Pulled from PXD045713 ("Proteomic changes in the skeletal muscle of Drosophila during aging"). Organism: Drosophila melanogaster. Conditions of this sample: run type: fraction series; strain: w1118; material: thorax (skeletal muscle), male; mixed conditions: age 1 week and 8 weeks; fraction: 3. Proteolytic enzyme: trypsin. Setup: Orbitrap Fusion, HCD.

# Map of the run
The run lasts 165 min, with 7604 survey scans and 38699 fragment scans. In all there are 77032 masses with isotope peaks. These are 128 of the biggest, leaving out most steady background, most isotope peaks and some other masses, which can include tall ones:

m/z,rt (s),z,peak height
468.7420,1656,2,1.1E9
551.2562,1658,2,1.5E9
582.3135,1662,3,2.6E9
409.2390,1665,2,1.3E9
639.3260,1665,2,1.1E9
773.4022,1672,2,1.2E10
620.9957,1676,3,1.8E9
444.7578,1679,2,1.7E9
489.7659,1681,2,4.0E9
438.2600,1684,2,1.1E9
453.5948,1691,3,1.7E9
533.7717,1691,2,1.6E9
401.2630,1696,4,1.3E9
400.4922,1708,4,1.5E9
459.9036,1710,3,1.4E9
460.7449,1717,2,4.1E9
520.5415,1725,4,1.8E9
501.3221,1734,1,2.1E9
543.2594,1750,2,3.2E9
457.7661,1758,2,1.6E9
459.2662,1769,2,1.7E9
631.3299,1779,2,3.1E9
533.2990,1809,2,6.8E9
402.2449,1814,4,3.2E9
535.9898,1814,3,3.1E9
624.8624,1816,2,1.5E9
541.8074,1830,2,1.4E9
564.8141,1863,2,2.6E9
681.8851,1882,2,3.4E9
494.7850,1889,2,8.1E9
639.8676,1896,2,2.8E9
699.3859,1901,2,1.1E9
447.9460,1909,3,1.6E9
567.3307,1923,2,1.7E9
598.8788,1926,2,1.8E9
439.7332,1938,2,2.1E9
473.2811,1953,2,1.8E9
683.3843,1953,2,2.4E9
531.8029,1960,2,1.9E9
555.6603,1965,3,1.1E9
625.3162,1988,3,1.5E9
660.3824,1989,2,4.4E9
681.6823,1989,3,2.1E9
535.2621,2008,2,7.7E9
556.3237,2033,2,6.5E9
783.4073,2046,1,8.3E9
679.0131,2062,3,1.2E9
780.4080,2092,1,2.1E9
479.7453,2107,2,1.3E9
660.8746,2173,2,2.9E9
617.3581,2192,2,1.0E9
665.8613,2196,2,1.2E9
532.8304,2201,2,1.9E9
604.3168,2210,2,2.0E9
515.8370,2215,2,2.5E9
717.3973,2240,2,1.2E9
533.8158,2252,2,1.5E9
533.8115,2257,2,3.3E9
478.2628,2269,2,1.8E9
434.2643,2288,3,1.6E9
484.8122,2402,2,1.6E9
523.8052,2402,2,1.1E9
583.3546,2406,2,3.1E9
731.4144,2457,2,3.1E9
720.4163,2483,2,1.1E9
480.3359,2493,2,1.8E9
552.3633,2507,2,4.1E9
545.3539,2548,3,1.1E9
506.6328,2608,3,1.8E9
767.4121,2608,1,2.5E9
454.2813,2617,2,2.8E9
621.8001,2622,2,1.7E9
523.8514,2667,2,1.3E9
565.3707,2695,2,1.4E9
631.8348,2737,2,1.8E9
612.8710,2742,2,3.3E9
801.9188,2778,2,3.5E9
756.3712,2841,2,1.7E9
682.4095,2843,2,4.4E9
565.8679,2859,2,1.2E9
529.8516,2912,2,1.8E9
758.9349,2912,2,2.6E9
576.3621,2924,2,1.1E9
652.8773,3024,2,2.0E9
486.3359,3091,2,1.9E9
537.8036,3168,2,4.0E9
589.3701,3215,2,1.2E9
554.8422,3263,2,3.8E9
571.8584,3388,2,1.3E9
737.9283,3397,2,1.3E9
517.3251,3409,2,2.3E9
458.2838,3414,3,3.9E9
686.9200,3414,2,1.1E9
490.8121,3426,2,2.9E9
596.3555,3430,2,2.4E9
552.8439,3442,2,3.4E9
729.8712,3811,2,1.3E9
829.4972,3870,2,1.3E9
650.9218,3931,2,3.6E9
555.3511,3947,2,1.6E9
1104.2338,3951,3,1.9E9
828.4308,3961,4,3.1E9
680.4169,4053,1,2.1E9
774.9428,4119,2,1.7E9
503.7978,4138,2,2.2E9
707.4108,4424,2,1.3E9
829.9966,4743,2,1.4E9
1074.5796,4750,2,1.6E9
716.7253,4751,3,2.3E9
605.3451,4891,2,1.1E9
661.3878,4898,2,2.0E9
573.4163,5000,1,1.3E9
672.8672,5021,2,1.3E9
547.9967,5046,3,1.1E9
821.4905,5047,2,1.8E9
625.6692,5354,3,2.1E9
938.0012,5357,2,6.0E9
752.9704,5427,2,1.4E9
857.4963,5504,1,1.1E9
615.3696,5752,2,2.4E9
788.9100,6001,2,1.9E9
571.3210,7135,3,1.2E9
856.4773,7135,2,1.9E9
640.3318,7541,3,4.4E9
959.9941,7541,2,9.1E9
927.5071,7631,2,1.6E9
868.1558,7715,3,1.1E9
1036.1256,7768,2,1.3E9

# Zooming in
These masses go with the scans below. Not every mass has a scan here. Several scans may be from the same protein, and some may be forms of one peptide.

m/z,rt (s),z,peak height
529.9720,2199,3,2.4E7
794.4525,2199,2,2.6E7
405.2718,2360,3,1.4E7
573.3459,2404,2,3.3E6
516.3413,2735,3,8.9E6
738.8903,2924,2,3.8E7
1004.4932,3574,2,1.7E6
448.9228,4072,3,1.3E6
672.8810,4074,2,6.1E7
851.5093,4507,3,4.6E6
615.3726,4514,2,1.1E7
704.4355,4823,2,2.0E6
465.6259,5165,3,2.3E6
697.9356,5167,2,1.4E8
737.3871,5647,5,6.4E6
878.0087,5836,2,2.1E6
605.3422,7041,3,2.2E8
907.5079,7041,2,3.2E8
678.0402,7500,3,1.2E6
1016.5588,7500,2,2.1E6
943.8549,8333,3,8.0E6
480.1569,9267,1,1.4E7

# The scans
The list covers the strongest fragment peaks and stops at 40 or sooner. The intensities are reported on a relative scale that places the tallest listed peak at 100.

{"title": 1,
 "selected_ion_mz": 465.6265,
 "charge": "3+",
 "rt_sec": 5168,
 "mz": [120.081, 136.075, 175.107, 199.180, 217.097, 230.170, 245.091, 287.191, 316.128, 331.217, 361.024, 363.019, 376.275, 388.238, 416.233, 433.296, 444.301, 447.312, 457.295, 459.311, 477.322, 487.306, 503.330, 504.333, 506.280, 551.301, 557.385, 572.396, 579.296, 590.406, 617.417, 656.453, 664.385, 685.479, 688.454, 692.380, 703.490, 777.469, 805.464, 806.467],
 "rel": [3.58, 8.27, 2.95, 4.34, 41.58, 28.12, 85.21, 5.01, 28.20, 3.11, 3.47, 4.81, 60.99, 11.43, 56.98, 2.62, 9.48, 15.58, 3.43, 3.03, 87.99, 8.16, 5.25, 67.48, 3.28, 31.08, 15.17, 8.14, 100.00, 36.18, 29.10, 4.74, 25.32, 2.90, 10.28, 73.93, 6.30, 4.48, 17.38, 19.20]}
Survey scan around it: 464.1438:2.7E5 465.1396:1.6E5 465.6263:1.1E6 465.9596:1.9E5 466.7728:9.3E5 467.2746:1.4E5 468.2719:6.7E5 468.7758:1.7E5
Call: [TMT6plex]-GEYLLLTK[TMT6plex]
ID confidence: 99%
Competing matches: -
Annotated peaks:
136.08 → immonium Y
230.17 → intact tag
287.19 → b1
376.28 → y1
388.24 → a2
416.23 → b2
459.31 → y2-H2O
477.32 → y2
551.30 → a3
572.40 → y3-H2O
579.30 → b3
590.41 → y3
664.39 → a4
685.48 → y4-H2O
692.38 → b4
703.49 → y4
777.47 → a5
805.46 → b5

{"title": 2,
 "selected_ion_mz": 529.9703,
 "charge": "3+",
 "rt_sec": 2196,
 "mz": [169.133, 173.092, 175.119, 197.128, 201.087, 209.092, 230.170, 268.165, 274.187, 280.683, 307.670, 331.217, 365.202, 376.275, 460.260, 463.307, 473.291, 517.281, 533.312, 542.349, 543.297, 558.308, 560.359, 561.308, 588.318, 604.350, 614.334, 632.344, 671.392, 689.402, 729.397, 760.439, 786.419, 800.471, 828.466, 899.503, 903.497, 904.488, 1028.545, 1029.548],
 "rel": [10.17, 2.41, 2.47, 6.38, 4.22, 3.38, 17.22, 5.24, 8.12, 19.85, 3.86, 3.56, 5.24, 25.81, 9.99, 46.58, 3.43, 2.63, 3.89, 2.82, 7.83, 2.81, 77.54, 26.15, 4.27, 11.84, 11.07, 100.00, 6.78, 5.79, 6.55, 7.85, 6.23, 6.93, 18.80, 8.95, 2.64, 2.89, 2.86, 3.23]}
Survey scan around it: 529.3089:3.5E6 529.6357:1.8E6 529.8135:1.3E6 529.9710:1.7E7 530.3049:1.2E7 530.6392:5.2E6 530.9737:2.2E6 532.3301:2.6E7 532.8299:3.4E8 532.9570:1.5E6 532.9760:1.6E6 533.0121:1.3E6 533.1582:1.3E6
Call: [TMT6plex]-TETAPVAEPSK[TMT6plex]
ID confidence: 99%
Competing matches: -
Annotated peaks:
169.13 → int PV-CO
173.09 → int TA
197.13 → int PV
201.09 → int AE
230.17 → intact tag
268.17 → int APV
280.68 → y3^2+
331.22 → b1
376.28 → y1
460.26 → b2
463.31 → y2
533.31 → a3
542.35 → y3-H2O
543.30 → b3-H2O
560.36 → y3
561.31 → b3
604.35 → a4
614.33 → b4-H2O
632.34 → b4
671.39 → y4-H2O
689.40 → y4
729.40 → b5
760.44 → y5
800.47 → a6
828.47 → b6
899.50 → b7
1028.55 → b8
1029.55 → b8 isotope

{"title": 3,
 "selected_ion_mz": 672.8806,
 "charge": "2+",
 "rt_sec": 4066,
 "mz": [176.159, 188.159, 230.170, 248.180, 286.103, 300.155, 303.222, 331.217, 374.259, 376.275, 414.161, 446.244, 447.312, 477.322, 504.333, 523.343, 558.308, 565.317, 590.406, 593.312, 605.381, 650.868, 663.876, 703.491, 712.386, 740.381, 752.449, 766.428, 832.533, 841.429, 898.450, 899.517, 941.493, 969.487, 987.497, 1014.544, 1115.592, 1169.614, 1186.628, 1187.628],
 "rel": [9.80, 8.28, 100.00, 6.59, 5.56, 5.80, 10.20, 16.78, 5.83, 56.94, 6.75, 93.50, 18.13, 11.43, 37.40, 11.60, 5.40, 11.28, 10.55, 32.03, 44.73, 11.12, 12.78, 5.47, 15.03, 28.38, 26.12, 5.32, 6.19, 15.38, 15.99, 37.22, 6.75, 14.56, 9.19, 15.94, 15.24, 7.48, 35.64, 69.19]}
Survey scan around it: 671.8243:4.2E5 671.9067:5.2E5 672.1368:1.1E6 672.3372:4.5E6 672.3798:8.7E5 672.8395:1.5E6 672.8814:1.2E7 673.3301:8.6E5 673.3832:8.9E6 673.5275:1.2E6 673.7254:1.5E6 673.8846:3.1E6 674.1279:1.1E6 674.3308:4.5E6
Call: [TMT6plex]-TDFFTGAK[TMT6plex]
ID confidence: 99%
Competing matches: -
Annotated peaks:
230.17 → intact tag
303.22 → a1
331.22 → b1
376.28 → y1
446.24 → b2
447.31 → y2
504.33 → y3
565.32 → a3
593.31 → b3
605.38 → y4
663.88 → precursor-H2O^2+
712.39 → a4
740.38 → b4
752.45 → y5
841.43 → b5
898.45 → b6
899.52 → y6
941.49 → a7
969.49 → b7
1014.54 → y7

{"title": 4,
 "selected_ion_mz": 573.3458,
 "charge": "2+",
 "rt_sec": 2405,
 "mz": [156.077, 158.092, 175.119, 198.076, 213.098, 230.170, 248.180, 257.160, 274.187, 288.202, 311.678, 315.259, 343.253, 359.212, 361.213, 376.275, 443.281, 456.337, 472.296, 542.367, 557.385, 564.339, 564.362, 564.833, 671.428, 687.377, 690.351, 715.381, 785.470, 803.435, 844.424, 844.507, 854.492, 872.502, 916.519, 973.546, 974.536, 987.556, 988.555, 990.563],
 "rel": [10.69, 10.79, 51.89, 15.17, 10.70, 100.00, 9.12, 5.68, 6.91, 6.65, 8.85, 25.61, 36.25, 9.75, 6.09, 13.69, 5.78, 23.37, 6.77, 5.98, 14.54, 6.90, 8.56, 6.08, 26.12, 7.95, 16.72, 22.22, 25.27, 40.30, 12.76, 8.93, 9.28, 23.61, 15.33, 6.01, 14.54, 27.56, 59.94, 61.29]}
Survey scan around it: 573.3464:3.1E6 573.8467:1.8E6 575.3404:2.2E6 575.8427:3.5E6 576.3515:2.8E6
Call: [TMT6plex]-ILTNNSVR
ID confidence: 99%
Competing matches: -
Annotated peaks:
158.09 → y1-NH3
175.12 → y1
230.17 → intact tag
257.16 → y2-NH3
274.19 → y2
315.26 → a1
343.25 → b1
456.34 → b2
557.39 → b3
564.34 → precursor-H2O^2+
564.83 → precursor-NH3^2+
671.43 → b4
690.35 → y6
785.47 → b5
803.44 → y7
844.51 → a6
854.49 → b6-H2O
872.50 → b6

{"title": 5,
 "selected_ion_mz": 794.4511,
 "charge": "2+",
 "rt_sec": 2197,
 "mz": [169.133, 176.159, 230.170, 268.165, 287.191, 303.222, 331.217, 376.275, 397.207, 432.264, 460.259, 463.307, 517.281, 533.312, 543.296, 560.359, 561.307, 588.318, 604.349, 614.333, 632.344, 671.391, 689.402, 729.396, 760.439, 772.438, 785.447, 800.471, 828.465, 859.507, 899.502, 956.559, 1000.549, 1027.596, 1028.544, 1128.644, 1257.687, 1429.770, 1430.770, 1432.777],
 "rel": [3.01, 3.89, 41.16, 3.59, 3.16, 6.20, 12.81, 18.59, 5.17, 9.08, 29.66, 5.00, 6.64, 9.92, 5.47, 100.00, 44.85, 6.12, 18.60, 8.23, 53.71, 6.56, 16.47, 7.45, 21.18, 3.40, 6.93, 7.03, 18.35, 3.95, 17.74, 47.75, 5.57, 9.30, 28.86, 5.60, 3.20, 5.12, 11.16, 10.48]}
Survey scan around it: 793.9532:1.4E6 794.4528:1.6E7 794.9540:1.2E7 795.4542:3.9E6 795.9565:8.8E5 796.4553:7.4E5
Same neutral mass as scan 2, in a different charge state and at about the same time. Recurring here: that scan's b6, b7, b8, y1, y2, y3, y4 and y5.
Call: [TMT6plex]-TETAPVAEPSK[TMT6plex]
ID confidence: 99%
Competing matches: -
Annotated peaks:
230.17 → intact tag
268.17 → int APV
303.22 → a1
331.22 → b1
376.28 → y1
397.21 → int PVAE
432.26 → a2
460.26 → b2
463.31 → y2
533.31 → a3
543.30 → b3-H2O
560.36 → y3
561.31 → b3
604.35 → a4
614.33 → b4-H2O
632.34 → b4
671.39 → y4-H2O
689.40 → y4
729.40 → b5
760.44 → y5
785.45 → precursor-H2O^2+
800.47 → a6
828.47 → b6
859.51 → y6
899.50 → b7
956.56 → y7
1000.55 → a8
1027.60 → y8
1028.54 → b8
1128.64 → y9
1257.69 → y10

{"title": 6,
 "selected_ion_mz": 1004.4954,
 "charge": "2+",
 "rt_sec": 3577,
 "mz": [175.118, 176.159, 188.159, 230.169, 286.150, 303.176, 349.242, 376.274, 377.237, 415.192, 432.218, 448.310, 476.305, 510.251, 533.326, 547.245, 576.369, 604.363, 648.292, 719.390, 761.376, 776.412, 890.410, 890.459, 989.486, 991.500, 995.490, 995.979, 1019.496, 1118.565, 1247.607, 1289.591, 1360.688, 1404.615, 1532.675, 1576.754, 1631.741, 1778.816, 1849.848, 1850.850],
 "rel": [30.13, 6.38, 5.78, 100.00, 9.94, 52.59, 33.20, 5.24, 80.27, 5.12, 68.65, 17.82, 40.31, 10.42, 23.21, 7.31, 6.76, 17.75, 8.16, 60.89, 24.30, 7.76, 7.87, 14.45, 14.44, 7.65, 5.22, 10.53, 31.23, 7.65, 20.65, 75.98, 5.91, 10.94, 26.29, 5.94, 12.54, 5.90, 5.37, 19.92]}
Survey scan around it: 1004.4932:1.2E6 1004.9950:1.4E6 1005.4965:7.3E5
Call: [TMT6plex]-FVGADGNEVELTDEQR
ID confidence: 99%
Competing matches: -
Annotated peaks:
175.12 → y1
230.17 → intact tag
286.15 → y2-NH3
303.18 → y2
349.24 → a1
377.24 → b1
415.19 → y3-NH3
432.22 → y3
448.31 → a2
476.31 → b2
533.33 → b3
547.25 → y4
576.37 → a4
604.36 → b4
648.29 → y5
719.39 → b5
761.38 → y6
776.41 → b6
890.41 → y7
890.46 → b7
989.49 → y8
991.50 → a8
995.49 → precursor-H2O^2+
995.98 → precursor-NH3^2+
1019.50 → b8
1118.57 → b9
1247.61 → b10
1289.59 → y11
1360.69 → b11
1404.62 → y12
1532.68 → y14
1576.75 → b13
1631.74 → y15

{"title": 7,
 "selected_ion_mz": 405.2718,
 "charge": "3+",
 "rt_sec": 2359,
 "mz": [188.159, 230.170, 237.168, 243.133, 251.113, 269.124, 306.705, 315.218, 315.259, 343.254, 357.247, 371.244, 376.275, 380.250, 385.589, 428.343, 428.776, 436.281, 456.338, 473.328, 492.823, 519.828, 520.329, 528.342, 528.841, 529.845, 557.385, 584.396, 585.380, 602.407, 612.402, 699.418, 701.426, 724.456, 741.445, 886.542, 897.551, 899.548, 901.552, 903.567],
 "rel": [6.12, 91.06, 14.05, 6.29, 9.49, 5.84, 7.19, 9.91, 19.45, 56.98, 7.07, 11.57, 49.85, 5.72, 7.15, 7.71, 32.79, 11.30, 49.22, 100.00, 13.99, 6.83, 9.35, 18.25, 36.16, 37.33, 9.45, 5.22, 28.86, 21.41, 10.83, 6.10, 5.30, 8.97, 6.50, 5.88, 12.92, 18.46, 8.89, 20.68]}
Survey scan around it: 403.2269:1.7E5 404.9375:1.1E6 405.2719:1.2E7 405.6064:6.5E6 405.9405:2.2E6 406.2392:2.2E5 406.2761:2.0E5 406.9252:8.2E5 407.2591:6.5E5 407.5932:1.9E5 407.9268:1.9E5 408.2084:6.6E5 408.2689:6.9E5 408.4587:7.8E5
Call: [TMT6plex]-IIGLDPK[TMT6plex]
ID confidence: 55%
Competing matches: -
Annotated peaks:
230.17 → intact tag
237.17 → y2^2+
315.26 → a1
343.25 → b1
376.28 → y1
428.34 → a2
456.34 → b2
473.33 → y2

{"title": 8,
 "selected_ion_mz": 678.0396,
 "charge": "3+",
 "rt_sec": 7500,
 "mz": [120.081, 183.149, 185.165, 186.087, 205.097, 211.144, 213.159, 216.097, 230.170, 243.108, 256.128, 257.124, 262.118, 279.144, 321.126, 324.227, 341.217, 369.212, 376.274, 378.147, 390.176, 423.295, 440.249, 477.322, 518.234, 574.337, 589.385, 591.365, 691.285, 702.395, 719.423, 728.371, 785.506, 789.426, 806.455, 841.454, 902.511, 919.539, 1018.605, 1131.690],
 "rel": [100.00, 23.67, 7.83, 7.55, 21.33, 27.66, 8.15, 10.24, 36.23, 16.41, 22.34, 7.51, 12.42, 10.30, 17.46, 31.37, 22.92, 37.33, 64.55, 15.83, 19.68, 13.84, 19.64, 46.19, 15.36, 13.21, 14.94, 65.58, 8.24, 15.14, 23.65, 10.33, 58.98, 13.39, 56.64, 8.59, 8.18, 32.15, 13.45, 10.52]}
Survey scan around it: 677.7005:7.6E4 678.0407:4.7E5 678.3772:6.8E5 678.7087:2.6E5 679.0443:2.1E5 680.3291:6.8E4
Call: [Acetyl]-MFGGQQPILVLSQNTK[TMT6plex]
ID confidence: 99%
Competing matches: -
Annotated peaks:
120.08 → immonium F
183.15 → int PI-CO
185.17 → int LV-CO
186.09 → int GQ
205.10 → int FG
211.14 → int PI
213.16 → int LV
216.10 → int SQ
230.17 → intact tag
243.11 → int QN
257.12 → int QQ
262.12 → int FGG
321.13 → b2
324.23 → int PIL
376.27 → y1
378.15 → b3
390.18 → int FGGQ
423.30 → int PILV
477.32 → y2
574.34 → y3-NH3
591.37 → y3
691.29 → b6
702.40 → y4-NH3
719.42 → y4
789.43 → y5-NH3
806.46 → y5
902.51 → y6-NH3
919.54 → y6
1018.61 → y7
1131.69 → y8

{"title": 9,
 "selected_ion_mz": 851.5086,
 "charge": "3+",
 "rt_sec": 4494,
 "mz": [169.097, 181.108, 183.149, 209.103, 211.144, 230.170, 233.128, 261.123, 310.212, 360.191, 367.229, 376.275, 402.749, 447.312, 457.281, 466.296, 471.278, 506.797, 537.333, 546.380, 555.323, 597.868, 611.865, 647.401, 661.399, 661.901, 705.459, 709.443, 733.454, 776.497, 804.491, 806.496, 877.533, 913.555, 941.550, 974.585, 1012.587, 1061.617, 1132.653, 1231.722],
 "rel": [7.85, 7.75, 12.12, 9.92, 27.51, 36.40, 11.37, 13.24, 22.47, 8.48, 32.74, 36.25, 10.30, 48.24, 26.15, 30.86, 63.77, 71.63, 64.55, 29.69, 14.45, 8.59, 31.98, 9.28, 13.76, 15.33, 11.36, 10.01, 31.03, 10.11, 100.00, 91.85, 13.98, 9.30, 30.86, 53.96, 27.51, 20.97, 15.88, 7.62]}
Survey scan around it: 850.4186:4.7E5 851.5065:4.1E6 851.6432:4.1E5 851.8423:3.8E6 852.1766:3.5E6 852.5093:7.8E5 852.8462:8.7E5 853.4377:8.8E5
Call: [TMT6plex]-HVAPVAHAPLVVASPAPYVAK[TMT6plex]
ID confidence: 99%
Competing matches: -
Annotated peaks:
169.10 → int AP
181.11 → int AH-CO
183.15 → int PL-CO
209.10 → int AH
211.14 → int PL
230.17 → intact tag
233.13 → int PY-CO
261.12 → int PY
310.21 → int PLV
360.19 → int PYV
367.23 → b1
376.28 → y1
402.75 → b6^2+
447.31 → y2
466.30 → b2
471.28 → b7^2+
506.80 → b8^2+
537.33 → b3
546.38 → y3
555.32 → b9^2+
611.87 → b10^2+
661.40 → b11^2+
661.90 → b11^2+ isotope
705.46 → a5
709.44 → y4
733.45 → b5
776.50 → a6
804.49 → b6
806.50 → y5
877.53 → y6
913.56 → a7
941.55 → b7
974.59 → y7
1012.59 → b8
1061.62 → y8
1132.65 → y9
1231.72 → y10

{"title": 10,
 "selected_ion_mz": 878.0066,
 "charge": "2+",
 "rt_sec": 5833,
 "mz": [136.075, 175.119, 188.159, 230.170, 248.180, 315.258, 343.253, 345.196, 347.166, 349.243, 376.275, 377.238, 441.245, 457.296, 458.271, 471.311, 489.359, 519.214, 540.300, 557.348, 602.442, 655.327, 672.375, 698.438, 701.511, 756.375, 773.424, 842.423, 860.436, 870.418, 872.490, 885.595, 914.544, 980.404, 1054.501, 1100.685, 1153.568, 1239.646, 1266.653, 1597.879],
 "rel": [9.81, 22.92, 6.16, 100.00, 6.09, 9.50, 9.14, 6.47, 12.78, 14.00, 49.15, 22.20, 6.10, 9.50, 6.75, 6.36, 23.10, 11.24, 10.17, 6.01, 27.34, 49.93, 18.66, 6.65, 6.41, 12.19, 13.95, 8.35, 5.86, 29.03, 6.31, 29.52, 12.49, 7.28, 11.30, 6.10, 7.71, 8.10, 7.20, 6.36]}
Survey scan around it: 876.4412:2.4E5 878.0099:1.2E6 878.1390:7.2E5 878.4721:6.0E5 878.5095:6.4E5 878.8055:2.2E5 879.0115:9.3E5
Call: [TMT6plex]-FYDTNPSVLIK[TMT6plex]
ID confidence: 99%
Competing matches: -
Annotated peaks:
136.08 → immonium Y
230.17 → intact tag
349.24 → a1
376.28 → y1
377.24 → b1
489.36 → y2
540.30 → b2
602.44 → y3
655.33 → b3
701.51 → y4
756.38 → b4
842.42 → a5
870.42 → b5
885.60 → y6
1054.50 → b7
1100.69 → y8
1153.57 → b8
1266.65 → b9

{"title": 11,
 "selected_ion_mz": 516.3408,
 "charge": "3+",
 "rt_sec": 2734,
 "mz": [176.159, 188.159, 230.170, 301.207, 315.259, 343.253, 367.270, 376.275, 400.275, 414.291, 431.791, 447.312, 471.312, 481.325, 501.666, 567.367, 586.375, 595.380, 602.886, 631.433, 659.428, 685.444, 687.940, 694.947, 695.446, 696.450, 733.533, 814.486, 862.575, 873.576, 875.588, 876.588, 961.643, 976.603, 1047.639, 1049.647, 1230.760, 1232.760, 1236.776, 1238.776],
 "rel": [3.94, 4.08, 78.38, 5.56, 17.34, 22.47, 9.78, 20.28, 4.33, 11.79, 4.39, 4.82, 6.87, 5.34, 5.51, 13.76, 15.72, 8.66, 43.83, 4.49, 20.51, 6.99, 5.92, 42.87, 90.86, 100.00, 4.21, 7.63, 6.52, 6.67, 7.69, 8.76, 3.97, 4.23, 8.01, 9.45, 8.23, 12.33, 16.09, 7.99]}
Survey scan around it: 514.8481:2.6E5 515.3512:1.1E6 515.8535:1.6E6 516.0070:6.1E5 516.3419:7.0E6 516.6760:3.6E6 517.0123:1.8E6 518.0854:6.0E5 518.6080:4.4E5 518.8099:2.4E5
Call: [TMT6plex]-IATAVEK[TMT6plex]K[TMT6plex]
ID confidence: 99%
Competing matches: -
Annotated peaks:
230.17 → intact tag
315.26 → a1
343.25 → b1
367.27 → y2^2+
376.28 → y1
414.29 → b2
431.79 → y3^2+
481.33 → y4^2+
567.37 → y6^2+
586.38 → b4
602.89 → y7^2+
685.44 → b5
733.53 → y2
814.49 → b6
862.58 → y3
961.64 → y4

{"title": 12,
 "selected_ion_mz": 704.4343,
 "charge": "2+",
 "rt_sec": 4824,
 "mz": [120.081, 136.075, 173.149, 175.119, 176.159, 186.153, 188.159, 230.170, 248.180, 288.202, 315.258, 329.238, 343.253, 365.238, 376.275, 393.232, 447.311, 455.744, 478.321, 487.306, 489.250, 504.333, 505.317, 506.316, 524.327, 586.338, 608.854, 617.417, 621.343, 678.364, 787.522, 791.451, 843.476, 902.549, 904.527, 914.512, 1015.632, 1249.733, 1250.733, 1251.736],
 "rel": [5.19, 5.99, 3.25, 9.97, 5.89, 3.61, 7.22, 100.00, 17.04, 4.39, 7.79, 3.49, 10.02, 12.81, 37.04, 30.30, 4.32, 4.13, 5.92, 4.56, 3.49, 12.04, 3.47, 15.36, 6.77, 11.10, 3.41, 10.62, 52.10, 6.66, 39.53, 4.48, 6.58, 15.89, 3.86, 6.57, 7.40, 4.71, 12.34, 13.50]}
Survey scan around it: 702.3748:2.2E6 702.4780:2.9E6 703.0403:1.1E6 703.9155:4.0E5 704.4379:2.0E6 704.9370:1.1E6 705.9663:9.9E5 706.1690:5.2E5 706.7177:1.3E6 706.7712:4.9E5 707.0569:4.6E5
Call: [TMT6plex]-YLDGLLQK[TMT6plex]
ID confidence: 99%
Competing matches: -
Annotated peaks:
136.08 → immonium Y
230.17 → intact tag
365.24 → a1
376.28 → y1
393.23 → b1
478.32 → a2
487.31 → y2-NH3
504.33 → y2
506.32 → b2
617.42 → y3
621.34 → b3
678.36 → b4
787.52 → y5
791.45 → b5
902.55 → y6
904.53 → b6
1015.63 → y7

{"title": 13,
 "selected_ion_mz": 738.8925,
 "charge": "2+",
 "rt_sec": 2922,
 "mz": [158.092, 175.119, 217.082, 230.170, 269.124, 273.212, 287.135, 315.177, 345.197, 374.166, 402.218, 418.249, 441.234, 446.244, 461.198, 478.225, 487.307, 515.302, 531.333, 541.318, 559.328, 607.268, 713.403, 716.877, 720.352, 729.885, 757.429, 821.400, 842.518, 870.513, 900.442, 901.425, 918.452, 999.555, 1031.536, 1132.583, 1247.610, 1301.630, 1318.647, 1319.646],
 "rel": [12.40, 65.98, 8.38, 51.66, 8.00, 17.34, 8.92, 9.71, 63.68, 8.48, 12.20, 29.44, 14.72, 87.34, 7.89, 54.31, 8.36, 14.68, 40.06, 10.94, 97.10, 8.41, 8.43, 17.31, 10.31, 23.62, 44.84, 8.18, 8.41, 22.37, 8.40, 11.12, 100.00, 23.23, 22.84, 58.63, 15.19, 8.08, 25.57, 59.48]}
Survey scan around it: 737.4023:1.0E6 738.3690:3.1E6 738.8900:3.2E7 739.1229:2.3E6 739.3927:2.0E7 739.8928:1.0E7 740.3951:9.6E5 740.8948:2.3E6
Call: [TMT6plex]-DTLPTLESSER
ID confidence: 99%
Competing matches: -
Annotated peaks:
158.09 → y1-NH3
175.12 → y1
217.08 → int ES
230.17 → intact tag
287.14 → y2-NH3
345.20 → b1
374.17 → y3-NH3
418.25 → a2
441.23 → int PTLE
446.24 → b2
461.20 → y4-NH3
478.23 → y4
531.33 → a3
541.32 → b3-H2O
559.33 → b3
607.27 → y5
720.35 → y6
729.89 → precursor-H2O^2+
757.43 → b5
821.40 → y7
842.52 → a6
870.51 → b6
900.44 → y8-H2O
901.43 → y8-NH3
918.45 → y8
999.56 → b7
1031.54 → y9
1132.58 → y10

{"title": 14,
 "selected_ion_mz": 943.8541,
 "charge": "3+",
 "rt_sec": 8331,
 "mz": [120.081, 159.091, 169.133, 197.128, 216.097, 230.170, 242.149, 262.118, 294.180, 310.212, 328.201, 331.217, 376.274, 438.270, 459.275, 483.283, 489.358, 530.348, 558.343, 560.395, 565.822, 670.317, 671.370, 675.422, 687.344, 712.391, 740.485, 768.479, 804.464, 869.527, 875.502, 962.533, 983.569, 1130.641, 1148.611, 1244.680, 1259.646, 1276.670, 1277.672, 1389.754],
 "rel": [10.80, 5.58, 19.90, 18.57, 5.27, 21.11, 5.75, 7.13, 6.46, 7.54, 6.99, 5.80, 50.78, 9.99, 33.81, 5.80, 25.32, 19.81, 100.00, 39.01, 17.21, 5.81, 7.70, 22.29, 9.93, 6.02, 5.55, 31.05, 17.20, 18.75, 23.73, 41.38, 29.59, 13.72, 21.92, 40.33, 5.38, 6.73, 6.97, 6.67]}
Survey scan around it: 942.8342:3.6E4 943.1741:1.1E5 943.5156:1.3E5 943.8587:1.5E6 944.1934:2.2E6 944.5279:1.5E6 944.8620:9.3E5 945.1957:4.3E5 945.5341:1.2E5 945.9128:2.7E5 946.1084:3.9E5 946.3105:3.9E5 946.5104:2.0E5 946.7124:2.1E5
Call: [TMT6plex]-TQVPLTNFNPVLQWSAEDALK[TMT6plex]
ID confidence: 99%
Competing matches: -
Annotated peaks:
120.08 → immonium F
159.09 → immonium W
169.13 → int VP-CO
197.13 → int VP
216.10 → int TN
230.17 → intact tag
242.15 → int LQ
262.12 → int NF
310.21 → int VPL
331.22 → b1
376.27 → y1
438.27 → int QVPL
459.28 → b2
489.36 → y2
530.35 → a3
558.34 → b3
560.40 → y3
675.42 → y4
687.34 → int PLTNFN
740.49 → a5
768.48 → b5
804.46 → y5
869.53 → b6
875.50 → y6
962.53 → y7
983.57 → b7
1130.64 → b8
1148.61 → y8
1244.68 → b9
1259.65 → y9-NH3
1276.67 → y9
1277.67 → y9 isotope
1389.75 → y10

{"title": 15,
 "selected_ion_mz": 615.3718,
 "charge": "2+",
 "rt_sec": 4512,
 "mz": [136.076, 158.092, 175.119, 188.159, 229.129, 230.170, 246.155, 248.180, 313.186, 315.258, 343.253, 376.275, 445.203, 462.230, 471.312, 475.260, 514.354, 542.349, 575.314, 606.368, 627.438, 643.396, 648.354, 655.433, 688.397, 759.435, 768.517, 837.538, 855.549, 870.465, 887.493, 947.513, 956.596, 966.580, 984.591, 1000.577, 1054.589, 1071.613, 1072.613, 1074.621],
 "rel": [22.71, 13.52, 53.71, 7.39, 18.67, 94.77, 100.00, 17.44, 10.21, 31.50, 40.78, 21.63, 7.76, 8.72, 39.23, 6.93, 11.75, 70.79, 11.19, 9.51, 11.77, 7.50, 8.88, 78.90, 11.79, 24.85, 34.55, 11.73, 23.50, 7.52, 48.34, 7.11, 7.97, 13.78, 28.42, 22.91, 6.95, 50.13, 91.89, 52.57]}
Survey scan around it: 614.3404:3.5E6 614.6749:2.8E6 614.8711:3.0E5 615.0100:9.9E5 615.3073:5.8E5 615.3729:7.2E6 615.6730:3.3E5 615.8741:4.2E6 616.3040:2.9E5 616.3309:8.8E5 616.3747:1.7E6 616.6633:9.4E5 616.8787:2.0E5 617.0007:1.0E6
Call: [TMT6plex]-LQAIISEAR
ID confidence: 99%
Competing matches: -
Annotated peaks:
158.09 → y1-NH3
175.12 → y1
229.13 → y2-NH3
230.17 → intact tag
246.16 → y2
313.19 → int QAI
315.26 → a1
343.25 → b1
445.20 → y4-NH3
462.23 → y4
471.31 → b2
514.35 → a3
542.35 → b3
575.31 → y5
606.37 → precursor-H2O^2+
627.44 → a4
655.43 → b4
688.40 → y6
759.44 → y7
768.52 → b5
837.54 → b6-H2O
855.55 → b6
870.47 → y8-NH3
887.49 → y8
956.60 → a7
966.58 → b7-H2O
984.59 → b7

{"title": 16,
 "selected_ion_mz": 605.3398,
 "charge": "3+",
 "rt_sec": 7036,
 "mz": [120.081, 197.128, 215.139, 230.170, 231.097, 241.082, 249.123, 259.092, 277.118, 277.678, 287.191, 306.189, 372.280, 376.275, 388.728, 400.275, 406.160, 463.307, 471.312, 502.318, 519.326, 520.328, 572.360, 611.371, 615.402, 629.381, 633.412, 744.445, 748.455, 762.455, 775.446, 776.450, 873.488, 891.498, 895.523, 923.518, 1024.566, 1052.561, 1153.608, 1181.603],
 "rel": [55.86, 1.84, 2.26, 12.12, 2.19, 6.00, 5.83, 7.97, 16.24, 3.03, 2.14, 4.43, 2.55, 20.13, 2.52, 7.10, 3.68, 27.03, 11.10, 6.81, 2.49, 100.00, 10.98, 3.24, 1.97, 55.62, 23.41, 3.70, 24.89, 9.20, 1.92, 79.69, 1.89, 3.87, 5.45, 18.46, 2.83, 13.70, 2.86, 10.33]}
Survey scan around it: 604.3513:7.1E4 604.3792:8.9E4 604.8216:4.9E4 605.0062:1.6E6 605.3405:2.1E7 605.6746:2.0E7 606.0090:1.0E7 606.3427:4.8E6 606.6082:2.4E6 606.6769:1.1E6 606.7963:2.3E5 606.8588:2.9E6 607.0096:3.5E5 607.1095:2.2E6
Call: [TMT6plex]-GLATGFFEELGSK[TMT6plex]
ID confidence: 99%
Competing matches: -
Annotated peaks:
120.08 → immonium F
230.17 → intact tag
231.10 → int EE-CO
241.08 → int EE-H2O
249.12 → int FE-CO
259.09 → int EE
277.12 → int FE
287.19 → b1
372.28 → a2
376.28 → y1
400.28 → b2
406.16 → int FEE
463.31 → y2
471.31 → b3
502.32 → y3-H2O
520.33 → y3
572.36 → b4
611.37 → b5-H2O
615.40 → y4-H2O
629.38 → b5
633.41 → y4
744.45 → y5-H2O
748.46 → a6
762.46 → y5
776.45 → b6
873.49 → y6-H2O
891.50 → y6
895.52 → a7
923.52 → b7
1024.57 → a8
1052.56 → b8
1153.61 → a9
1181.60 → b9

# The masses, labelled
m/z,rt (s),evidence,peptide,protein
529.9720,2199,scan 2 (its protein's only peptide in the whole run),[TMT6plex]-TETAPVAEPSK[TMT6plex],Srp68 (rests on one peptide)
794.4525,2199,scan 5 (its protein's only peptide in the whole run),[TMT6plex]-TETAPVAEPSK[TMT6plex],Srp68 (rests on one peptide)
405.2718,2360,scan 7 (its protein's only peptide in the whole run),[TMT6plex]-IIGLDPK[TMT6plex] (uncertain),"Uncharacterized protein, isoform C (Q0KHN6), if the peptide is right (rests on one peptide)"
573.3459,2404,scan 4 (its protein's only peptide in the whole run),[TMT6plex]-ILTNNSVR,Dcps (rests on one peptide)
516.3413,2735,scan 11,[TMT6plex]-IATAVEK[TMT6plex]K[TMT6plex],Eno
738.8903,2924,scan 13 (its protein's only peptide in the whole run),[TMT6plex]-DTLPTLESSER,Tep3 (rests on one peptide)
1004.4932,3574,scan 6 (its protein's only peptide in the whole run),[TMT6plex]-FVGADGNEVELTDEQR,Cp190 (rests on one peptide)
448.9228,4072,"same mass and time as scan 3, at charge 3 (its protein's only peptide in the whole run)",[TMT6plex]-TDFFTGAK[TMT6plex],nudC (rests on one peptide)
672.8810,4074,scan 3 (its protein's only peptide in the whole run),[TMT6plex]-TDFFTGAK[TMT6plex],nudC (rests on one peptide)
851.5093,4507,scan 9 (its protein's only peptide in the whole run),[TMT6plex]-HVAPVAHAPLVVASPAPYVAK[TMT6plex],Cpr62Bb (rests on one peptide)
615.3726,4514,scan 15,[TMT6plex]-LQAIISEAR,msps
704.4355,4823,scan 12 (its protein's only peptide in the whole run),[TMT6plex]-YLDGLLQK[TMT6plex],Lamtor3 (rests on one peptide)
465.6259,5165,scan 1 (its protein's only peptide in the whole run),[TMT6plex]-GEYLLLTK[TMT6plex],L2HGDH (rests on one peptide)
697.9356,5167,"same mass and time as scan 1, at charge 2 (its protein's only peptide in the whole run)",[TMT6plex]-GEYLLLTK[TMT6plex],L2HGDH (rests on one peptide)
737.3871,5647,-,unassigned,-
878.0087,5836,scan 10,[TMT6plex]-FYDTNPSVLIK[TMT6plex],msps
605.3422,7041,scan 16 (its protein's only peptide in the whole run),[TMT6plex]-GLATGFFEELGSK[TMT6plex],TotA (rests on one peptide)
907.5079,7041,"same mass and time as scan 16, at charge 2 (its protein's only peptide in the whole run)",[TMT6plex]-GLATGFFEELGSK[TMT6plex],TotA (rests on one peptide)
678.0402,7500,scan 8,[Acetyl]-MFGGQQPILVLSQNTK[TMT6plex],CCT3
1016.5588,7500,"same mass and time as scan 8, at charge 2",[Acetyl]-MFGGQQPILVLSQNTK[TMT6plex],CCT3
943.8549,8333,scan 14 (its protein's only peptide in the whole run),[TMT6plex]-TQVPLTNFNPVLQWSAEDALK[TMT6plex],AP-2alpha (rests on one peptide)
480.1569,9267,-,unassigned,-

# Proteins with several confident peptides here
- Scans 10 and 15: 2 peptides of Protein mini spindles (msps, Q9VEZ3). These scans cover residues 884-892 and 1240-1250 of its 2042 residues.